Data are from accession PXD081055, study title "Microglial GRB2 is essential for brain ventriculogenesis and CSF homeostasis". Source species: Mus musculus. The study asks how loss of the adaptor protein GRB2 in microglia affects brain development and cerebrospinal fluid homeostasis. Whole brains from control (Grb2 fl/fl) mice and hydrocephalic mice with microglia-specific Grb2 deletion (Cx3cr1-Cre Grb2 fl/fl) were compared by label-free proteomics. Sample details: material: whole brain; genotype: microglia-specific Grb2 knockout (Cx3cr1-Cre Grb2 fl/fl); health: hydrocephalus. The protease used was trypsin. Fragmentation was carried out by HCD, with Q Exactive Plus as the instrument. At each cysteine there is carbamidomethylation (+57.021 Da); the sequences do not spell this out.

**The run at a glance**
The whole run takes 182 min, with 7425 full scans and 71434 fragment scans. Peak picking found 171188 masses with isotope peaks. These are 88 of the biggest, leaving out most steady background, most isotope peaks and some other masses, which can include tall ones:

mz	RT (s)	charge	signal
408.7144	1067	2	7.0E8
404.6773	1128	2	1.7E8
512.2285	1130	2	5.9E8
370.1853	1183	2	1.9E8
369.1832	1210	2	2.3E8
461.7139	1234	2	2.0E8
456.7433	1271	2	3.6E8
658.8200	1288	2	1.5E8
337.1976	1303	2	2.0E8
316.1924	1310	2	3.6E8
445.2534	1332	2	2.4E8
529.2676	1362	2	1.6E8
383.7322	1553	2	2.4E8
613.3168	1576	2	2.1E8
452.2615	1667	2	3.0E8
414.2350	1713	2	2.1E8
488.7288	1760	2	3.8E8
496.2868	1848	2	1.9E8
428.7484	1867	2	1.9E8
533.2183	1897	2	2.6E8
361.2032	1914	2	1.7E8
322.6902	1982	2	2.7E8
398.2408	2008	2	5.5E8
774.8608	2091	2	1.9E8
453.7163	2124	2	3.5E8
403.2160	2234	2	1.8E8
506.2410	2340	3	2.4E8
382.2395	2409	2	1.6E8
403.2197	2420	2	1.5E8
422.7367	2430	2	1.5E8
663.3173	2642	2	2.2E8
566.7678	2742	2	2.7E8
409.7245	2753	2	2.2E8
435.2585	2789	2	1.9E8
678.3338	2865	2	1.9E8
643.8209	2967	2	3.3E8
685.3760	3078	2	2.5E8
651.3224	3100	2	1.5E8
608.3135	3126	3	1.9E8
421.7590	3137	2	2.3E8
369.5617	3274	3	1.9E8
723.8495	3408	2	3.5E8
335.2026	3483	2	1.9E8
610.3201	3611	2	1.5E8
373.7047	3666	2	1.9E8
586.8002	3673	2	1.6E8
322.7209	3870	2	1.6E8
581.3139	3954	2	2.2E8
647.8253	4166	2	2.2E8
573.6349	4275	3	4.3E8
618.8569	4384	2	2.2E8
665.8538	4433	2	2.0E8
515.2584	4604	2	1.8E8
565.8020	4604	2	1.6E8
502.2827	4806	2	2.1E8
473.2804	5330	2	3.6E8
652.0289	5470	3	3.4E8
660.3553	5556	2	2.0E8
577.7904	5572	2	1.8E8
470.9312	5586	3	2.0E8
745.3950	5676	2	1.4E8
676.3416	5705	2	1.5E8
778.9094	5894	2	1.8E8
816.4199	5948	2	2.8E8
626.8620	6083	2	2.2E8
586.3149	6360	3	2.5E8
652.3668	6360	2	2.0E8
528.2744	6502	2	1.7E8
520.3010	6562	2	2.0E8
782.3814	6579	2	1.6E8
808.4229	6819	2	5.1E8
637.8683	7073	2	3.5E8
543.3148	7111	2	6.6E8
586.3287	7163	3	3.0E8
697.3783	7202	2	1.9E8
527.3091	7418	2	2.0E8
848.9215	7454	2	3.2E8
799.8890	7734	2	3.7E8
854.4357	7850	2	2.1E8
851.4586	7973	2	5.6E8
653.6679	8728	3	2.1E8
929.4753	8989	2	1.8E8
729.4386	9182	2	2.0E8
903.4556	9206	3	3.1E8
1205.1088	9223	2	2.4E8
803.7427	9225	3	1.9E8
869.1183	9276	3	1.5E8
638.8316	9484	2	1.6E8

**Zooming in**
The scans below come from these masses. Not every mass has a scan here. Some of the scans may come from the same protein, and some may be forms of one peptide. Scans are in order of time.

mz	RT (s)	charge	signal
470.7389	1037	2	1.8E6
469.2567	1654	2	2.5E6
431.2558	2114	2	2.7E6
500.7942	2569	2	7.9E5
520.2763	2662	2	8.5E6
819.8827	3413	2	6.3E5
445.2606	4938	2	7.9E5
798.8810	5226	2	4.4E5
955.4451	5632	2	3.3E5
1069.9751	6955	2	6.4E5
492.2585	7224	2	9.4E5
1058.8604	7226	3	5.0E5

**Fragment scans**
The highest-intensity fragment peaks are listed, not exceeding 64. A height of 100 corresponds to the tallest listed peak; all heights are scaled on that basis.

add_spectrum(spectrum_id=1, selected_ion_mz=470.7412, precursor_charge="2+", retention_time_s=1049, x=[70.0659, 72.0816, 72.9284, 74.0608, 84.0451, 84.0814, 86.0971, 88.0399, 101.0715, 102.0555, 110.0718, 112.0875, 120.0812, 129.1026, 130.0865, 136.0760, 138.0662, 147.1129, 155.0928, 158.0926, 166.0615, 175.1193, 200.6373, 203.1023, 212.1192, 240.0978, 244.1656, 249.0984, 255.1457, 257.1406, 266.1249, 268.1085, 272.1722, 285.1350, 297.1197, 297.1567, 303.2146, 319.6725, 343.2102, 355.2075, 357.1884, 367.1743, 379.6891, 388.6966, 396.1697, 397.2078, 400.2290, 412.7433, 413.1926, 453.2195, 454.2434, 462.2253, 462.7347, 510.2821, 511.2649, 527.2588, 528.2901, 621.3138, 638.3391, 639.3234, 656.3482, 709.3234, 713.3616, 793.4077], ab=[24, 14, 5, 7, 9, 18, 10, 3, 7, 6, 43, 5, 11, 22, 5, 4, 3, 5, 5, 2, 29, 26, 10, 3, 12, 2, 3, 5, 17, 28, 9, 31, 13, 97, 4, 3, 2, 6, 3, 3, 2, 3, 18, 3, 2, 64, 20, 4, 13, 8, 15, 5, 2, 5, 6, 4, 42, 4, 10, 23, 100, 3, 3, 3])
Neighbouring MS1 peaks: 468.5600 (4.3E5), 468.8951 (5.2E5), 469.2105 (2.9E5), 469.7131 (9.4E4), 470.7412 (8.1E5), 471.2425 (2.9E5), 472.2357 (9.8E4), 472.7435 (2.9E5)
First choice: FHQQGAPR 99%
Protein: Lamin-B1 (Lmnb1, P14733)
Assigned peaks: y1 (175.1193) | y2 (272.1722) | y3 (343.2102) | y4 (400.2290) | y5 (528.2901) | y6 (656.3482) | y7 (793.4077) | y7 2+ (397.2078) | b2 (285.1350) | b3 (413.1926) | y1-NH3 (158.0926) | y2-NH3 (255.1457) | y5-NH3 (511.2649) | y6-NH3 (639.3234) | y7-NH3 2+ (388.6966) | b3-NH3 (396.1697) | a2 (257.1406) | prec-NH3 2+ (462.2253) | int(HQ) (266.1249) | imm P (70.0659) | imm Q-NH3 (84.0451) | imm Q (101.0715) | imm H (110.0718) | imm R-NH3 (112.0875) | imm F (120.0812)

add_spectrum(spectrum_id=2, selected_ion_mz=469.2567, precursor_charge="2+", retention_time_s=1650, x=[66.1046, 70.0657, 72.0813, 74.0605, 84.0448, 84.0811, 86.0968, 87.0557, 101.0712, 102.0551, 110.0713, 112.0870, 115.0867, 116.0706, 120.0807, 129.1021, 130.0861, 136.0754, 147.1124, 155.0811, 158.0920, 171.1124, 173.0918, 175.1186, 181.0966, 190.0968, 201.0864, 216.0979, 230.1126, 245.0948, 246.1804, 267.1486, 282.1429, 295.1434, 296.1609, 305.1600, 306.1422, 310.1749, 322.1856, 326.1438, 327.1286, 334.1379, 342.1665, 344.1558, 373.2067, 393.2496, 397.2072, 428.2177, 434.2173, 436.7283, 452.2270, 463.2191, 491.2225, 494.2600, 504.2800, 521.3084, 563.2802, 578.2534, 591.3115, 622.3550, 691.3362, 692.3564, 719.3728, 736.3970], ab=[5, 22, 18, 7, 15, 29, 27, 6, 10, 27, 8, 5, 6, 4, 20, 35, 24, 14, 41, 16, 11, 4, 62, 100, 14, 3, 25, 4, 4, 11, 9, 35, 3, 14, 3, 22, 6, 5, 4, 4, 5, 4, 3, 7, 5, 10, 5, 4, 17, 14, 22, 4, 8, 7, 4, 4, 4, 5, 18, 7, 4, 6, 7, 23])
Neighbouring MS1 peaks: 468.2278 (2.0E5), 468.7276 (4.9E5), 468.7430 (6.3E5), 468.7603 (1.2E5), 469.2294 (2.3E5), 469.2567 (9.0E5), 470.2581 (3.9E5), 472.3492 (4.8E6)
First choice: unidentified

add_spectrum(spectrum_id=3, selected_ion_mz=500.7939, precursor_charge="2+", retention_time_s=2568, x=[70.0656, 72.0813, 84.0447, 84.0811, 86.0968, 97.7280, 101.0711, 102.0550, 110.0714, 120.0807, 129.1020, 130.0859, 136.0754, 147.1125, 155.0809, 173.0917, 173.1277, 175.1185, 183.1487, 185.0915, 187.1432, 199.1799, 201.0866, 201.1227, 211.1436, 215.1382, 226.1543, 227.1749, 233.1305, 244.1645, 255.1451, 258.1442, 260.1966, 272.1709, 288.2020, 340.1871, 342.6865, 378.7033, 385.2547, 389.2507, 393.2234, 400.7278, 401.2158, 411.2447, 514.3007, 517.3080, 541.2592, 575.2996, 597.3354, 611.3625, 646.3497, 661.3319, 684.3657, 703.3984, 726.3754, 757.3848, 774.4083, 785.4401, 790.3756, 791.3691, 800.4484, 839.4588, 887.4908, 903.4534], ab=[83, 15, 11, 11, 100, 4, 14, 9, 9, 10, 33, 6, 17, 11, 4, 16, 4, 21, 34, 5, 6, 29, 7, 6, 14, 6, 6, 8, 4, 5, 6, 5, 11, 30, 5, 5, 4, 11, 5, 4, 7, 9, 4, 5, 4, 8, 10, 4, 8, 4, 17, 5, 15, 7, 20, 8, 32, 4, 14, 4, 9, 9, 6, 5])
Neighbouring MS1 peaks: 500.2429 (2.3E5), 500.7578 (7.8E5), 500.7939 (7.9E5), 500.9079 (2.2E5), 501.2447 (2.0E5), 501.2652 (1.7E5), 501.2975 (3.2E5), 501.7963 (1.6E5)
First choice: LLQEQTLR 99%
Protein: Voltage-dependent L-type calcium channel subunit beta-1 (Cacnb1, Q8R3Z5)
Assigned peaks: y1 (175.1185) | y2 (288.2020) | y3 (389.2507) | y4 (517.3080) | y5 (646.3497) | y6 (774.4083) | y7 (887.4908) | b2 (227.1749) | y6-NH3 (757.3848) | y6-H2O 2+ (378.7033) | a2 (199.1799) | imm E-H2O (84.0447) | imm L/I (86.0968) | imm Q (101.0711) | imm E (102.0550)

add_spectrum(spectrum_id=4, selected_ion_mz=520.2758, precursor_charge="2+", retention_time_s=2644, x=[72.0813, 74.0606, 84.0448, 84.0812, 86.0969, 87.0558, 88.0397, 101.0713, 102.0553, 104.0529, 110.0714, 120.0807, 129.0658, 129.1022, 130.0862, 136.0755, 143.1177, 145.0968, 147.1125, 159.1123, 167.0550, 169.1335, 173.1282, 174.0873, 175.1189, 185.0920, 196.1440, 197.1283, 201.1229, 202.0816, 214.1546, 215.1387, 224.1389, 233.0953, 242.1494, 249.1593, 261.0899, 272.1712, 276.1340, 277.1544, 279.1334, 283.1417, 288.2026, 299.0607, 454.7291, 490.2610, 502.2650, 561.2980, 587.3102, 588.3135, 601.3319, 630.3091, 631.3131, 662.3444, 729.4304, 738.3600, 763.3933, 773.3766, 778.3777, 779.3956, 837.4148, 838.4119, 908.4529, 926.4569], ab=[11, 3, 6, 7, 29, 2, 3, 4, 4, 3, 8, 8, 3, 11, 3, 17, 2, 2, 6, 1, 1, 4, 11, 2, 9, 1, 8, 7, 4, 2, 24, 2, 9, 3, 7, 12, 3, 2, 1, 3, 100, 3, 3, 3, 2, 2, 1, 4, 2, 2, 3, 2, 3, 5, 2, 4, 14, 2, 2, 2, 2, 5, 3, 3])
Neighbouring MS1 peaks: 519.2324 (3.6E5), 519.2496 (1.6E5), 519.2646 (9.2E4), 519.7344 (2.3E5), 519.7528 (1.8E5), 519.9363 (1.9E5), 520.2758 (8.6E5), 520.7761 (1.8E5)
First choice: IYTTALSDR 98%
Protein: E3 ubiquitin-protein ligase MYCBP2 (Mycbp2, Q7TPH6)
Assigned peaks: y1 (175.1189) | y4 (490.2610) | y5 (561.2980) | y6 (662.3444) | y7 (763.3933) | y8 (926.4569) | b2 (277.1544) | y8-H2O (908.4529) | y8-H2O 2+ (454.7291) | a2 (249.1593) | imm T (74.0606) | imm L/I (86.0969) | imm D (88.0397) | imm Y (136.0755)

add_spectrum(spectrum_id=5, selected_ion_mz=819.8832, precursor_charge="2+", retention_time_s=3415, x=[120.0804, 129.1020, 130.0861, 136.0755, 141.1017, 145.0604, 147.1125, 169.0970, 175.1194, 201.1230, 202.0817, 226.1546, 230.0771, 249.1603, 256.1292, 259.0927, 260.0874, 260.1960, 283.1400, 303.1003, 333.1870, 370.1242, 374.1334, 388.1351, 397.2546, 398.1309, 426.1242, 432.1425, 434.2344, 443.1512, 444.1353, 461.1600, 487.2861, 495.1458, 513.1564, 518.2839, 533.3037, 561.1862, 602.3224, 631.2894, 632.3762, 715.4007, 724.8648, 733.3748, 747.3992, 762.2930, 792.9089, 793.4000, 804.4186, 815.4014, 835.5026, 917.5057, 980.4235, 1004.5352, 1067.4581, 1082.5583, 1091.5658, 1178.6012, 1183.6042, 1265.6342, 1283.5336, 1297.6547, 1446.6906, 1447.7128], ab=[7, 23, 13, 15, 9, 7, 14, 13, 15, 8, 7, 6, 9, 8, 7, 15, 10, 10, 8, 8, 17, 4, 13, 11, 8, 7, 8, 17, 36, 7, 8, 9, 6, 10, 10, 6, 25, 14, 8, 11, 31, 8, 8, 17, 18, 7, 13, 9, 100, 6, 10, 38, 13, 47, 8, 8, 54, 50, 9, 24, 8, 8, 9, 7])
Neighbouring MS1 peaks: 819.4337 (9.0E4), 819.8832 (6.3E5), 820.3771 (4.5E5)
First choice: SGDNSSSSLGDVVTGTR 99%
Protein: Voltage-dependent L-type calcium channel subunit beta-1 (Cacnb1, Q8R3Z5)
Assigned peaks: y1 (175.1194) | y3 (333.1870) | y4 (434.2344) | y5 (533.3037) | y6 (632.3762) | y7 (747.3992) | y8 (804.4186) | y9 (917.5057) | y10 (1004.5352) | y11 (1091.5658) | y12 (1178.6012) | y13 (1265.6342) | b2 (145.0604) | b3 (260.0874) | b4 (374.1334) | b5 (461.1600) | b5-H2O (443.1512) | b5-NH3 (444.1353) | int(SL) (201.1230) | int(NS) (202.0817) | int(DN) (230.0771)

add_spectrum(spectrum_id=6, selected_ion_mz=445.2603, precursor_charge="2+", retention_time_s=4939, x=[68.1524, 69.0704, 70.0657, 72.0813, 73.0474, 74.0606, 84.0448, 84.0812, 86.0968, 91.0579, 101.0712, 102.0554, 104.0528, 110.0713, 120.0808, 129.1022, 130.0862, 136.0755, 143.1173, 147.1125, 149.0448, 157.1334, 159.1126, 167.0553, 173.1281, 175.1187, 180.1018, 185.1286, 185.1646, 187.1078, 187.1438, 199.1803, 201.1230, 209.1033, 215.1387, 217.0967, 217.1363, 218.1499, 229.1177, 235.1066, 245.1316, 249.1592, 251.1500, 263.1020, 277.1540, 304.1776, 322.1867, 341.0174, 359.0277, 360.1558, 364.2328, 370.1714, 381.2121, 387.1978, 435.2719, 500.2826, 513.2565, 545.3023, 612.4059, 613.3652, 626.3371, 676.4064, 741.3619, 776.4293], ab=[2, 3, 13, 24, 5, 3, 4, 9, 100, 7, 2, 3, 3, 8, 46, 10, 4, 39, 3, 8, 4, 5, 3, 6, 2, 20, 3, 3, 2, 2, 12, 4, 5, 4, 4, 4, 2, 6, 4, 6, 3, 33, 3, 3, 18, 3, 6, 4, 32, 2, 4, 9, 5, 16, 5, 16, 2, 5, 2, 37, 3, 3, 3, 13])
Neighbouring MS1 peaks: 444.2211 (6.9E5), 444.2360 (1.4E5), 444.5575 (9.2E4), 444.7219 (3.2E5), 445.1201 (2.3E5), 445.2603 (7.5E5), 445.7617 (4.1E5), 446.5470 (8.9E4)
First choice: IYLLPDR 99%
Protein: Synaptotagmin-3 (Syt3, O35681) (or a close relative)
Assigned peaks: y1 (175.1187) | y3 (387.1978) | y4 (500.2826) | y5 (613.3652) | y6 (776.4293) | b2 (277.1540) | y3-NH3 (370.1714) | a2 (249.1592) | imm P (70.0657) | imm L/I (86.0968) | imm Y (136.0755)

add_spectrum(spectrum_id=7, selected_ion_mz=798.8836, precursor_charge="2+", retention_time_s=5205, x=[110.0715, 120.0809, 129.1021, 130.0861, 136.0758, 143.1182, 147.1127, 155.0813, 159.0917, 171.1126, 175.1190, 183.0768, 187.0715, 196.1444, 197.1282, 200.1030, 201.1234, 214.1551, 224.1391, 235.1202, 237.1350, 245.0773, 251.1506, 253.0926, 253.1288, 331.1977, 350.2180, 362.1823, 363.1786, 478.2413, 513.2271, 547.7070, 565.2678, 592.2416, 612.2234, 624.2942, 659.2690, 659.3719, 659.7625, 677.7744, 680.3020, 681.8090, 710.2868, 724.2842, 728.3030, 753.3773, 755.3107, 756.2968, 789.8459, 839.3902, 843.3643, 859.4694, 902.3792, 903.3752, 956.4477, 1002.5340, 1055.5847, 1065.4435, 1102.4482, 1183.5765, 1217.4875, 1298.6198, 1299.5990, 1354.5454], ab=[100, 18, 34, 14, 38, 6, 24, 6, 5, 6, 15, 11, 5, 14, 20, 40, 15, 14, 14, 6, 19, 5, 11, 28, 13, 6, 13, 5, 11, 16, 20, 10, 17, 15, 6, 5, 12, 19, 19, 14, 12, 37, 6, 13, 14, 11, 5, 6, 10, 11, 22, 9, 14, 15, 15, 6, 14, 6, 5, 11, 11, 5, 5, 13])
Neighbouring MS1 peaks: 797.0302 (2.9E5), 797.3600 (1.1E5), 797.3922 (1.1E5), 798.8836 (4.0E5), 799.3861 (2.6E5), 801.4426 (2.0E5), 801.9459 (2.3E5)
First choice: AQVDNLLYDSPGAHP 99%
Protein: Spermatogenesis-associated protein 2-like protein (Spata2l, Q8BNN1)
Assigned peaks: y2 (253.1288) | y5 (478.2413) | y6 (565.2678) | y7 (680.3020) | y8 (843.3643) | y9 (956.4477) | y11 (1183.5765) | b2 (200.1030) | y2-H2O (235.1202) | y4-H2O (363.1786) | b2-NH3 (183.0768) | b6-NH3 (624.2942) | imm H (110.0715) | imm Y (136.0758)

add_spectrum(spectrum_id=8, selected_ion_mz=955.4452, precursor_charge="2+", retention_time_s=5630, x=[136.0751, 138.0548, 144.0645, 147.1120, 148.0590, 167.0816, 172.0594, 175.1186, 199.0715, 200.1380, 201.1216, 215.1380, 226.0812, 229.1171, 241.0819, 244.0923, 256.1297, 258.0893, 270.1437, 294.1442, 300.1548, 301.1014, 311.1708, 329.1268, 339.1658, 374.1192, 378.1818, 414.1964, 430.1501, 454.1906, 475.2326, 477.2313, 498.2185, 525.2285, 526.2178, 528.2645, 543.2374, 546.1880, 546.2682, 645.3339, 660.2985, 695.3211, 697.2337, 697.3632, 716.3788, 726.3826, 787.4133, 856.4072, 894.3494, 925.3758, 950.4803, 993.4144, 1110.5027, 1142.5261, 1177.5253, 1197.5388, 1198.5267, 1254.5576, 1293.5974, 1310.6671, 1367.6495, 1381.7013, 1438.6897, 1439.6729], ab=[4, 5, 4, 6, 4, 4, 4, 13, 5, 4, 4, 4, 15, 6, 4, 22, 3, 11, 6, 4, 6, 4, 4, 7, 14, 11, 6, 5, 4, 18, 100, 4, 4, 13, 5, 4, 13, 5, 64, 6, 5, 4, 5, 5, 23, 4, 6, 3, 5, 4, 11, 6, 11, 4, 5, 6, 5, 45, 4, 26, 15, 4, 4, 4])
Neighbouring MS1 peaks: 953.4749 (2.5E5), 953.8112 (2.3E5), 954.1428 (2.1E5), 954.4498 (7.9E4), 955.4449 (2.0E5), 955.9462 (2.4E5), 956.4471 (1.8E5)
First choice: ENLDALGSCYAAVAPCAK 99%
Protein: Isoform 12 of Potassium voltage-gated channel subfamily KQT member 2 (Kcnq2, Q9Z351-12) (or a close relative)
Assigned peaks: y1 (147.1120) | y3 (378.1818) | y4 (475.2326) | y5 (546.2682) | y6 (645.3339) | y7 (716.3788) | y8 (787.4133) | y9 (950.4803) | y10 (1110.5027) | y11 (1197.5388) | y12 (1254.5576) | y13 (1367.6495) | y14 (1438.6897) | b2 (244.0923) | b5 (543.2374) | y2-H2O (200.1380) | y2-NH3 (201.1216) | b2-H2O (226.0812) | b3-H2O (339.1658) | b4-H2O (454.1906) | b5-H2O (525.2285) | b5-NH3 (526.2178) | int(LD) (229.1171) | int(PC) (258.0893) | int(LDA) (300.1548) | int(APC) (329.1268) | int(NLDA) (414.1964) | imm Y (136.0751)

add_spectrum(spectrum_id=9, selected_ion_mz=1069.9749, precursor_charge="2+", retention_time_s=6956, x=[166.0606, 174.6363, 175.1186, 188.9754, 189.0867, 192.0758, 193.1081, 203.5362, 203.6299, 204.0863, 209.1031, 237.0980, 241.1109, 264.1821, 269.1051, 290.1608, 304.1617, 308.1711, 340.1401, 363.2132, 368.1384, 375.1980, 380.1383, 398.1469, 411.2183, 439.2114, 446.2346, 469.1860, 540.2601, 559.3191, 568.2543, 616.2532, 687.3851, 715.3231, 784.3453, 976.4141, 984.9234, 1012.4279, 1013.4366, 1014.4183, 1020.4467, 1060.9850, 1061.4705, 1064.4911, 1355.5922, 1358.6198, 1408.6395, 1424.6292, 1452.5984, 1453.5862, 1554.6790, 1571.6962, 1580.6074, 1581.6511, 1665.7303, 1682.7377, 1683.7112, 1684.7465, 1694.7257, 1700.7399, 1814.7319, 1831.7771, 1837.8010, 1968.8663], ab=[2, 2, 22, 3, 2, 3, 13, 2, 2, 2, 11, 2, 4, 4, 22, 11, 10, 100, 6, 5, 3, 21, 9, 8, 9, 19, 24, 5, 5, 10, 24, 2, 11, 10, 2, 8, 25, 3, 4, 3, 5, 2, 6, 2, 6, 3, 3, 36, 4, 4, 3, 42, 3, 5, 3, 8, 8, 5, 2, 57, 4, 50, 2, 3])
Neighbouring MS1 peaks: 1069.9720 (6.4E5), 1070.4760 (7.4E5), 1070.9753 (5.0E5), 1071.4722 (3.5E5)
First choice: EELSEAMSEVEGLEANEGSK selected as M+1 50%; TAKDSDDDDDVTVTVDRDR selected as M+1 5%
Protein: Cytohesin-2 (Cyth2, P63034), if the peptide is right
Assigned peaks under the best match: b16-H2O (1700.7399)

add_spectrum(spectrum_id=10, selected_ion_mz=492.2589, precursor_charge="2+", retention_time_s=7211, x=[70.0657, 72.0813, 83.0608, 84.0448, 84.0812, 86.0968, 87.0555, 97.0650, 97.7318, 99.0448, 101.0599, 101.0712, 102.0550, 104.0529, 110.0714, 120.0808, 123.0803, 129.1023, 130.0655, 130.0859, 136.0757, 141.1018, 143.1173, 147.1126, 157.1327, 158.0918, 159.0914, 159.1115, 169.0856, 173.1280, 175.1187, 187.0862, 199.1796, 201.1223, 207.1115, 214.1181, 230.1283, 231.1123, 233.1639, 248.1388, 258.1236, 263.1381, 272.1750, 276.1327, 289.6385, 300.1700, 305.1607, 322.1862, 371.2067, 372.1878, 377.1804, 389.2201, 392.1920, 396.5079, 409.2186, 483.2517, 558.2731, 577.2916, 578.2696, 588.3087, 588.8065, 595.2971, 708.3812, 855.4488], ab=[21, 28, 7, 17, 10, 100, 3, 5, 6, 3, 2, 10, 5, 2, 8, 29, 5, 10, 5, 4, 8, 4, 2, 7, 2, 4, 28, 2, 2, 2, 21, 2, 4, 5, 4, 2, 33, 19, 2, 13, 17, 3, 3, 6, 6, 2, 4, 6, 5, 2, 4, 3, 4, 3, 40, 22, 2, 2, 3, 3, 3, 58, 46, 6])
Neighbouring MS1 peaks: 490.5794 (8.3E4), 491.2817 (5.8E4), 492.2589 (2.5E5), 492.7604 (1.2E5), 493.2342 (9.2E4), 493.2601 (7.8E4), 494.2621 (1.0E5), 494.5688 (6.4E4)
First choice: QFLWSFR 99%
Protein: Cytohesin-2 (Cyth2, P63034) (or a close relative)
Assigned peaks: y1 (175.1187) | y2 (322.1862) | y3 (409.2186) | y4 (595.2971) | y5 (708.3812) | y6 (855.4488) | b2 (276.1327) | b3 (389.2201) | y1-NH3 (158.0918) | y2-NH3 (305.1607) | y3-NH3 (392.1920) | y4-H2O (577.2916) | y4-NH3 (578.2696) | y4-NH3 2+ (289.6385) | b2-H2O (258.1236) | b3-H2O (371.2067) | b3-NH3 (372.1878) | b4-NH3 (558.2731) | a1 (101.0712) | a2 (248.1388) | prec-H2O 2+ (483.2517) | int(LW-CO) (272.1750) | int(LW) (300.1700) | imm Q-NH3 (84.0448) | imm L/I (86.0968) | imm F (120.0808) | imm W (159.0914)

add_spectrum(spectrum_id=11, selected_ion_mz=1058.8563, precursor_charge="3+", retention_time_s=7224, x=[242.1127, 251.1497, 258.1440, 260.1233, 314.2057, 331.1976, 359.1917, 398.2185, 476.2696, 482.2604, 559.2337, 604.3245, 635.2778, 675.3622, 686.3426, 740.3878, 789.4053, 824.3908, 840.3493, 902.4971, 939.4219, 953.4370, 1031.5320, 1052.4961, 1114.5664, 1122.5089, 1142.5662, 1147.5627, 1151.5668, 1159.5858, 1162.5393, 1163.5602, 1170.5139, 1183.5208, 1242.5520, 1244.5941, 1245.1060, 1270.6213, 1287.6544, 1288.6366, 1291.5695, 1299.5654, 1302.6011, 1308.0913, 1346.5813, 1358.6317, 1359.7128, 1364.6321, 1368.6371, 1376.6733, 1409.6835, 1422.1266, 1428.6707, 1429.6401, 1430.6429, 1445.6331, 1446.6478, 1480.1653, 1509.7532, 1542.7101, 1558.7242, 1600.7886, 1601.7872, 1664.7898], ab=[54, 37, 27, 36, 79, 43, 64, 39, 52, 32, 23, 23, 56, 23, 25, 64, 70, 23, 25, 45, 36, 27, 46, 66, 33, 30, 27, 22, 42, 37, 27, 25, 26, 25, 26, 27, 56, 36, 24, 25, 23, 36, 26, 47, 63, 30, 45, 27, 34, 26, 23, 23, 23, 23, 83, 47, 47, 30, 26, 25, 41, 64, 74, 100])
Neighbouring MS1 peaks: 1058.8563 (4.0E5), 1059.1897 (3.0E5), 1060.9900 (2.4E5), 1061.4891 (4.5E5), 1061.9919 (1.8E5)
First choice: ALESVEGPPPPGNQAAEELQQEINAQSLEK selected as M+1 70%; ALESVEGPPPPGN(+0.98)QAAEELQQEINAQSLEK 15%
Protein: Phosphatidylinositol 3,4,5-trisphosphate-dependent Rac exchanger 1 protein (Prex1, Q69ZK0)
Assigned peaks under the best match: y4 (476.2696) | y5 (604.3245) | y6 (675.3622) | y7 (789.4053) | y8 (902.4971) | y9 (1031.5320) | y10 (1159.5858) | y11 (1287.6544) | y21 2+ (1147.5627) | b7 (686.3426) | y2-H2O (258.1440) | y10-NH3 (1142.5662) | y11-NH3 (1270.6213) | b5-H2O (482.2604)

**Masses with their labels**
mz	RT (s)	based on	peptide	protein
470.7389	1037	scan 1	FHQQGAPR	Lmnb1
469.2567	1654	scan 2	unknown	-
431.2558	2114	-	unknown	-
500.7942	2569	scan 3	LLQEQTLR	Cacnb1
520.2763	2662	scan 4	IYTTALSDR	Mycbp2
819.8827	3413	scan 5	SGDNSSSSLGDVVTGTR	Cacnb1
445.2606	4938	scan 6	IYLLPDR	Syt3 (or a close relative)
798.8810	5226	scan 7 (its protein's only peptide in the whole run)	AQVDNLLYDSPGAHP	Spata2l (rests on one peptide)
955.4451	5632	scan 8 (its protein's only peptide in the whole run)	ENLDALGSCYAAVAPCAK	Kcnq2 (or a close relative) (rests on one peptide)
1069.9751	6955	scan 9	EELSEAMSEVEGLEANEGSK selected as M+1 (only a guess)	Cyth2, if the peptide is right
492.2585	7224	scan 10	QFLWSFR	Cyth2 (or a close relative)
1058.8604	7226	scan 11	ALESVEGPPPPGNQAAEELQQEINAQSLEK selected as M+1 (modification uncertain)	Prex1

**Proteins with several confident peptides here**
- Scans 3 and 5: 2 peptides of Voltage-dependent L-type calcium channel subunit beta-1 (Cacnb1, Q8R3Z5). These scans cover residues 170-177 and 186-202 of its 597 residues.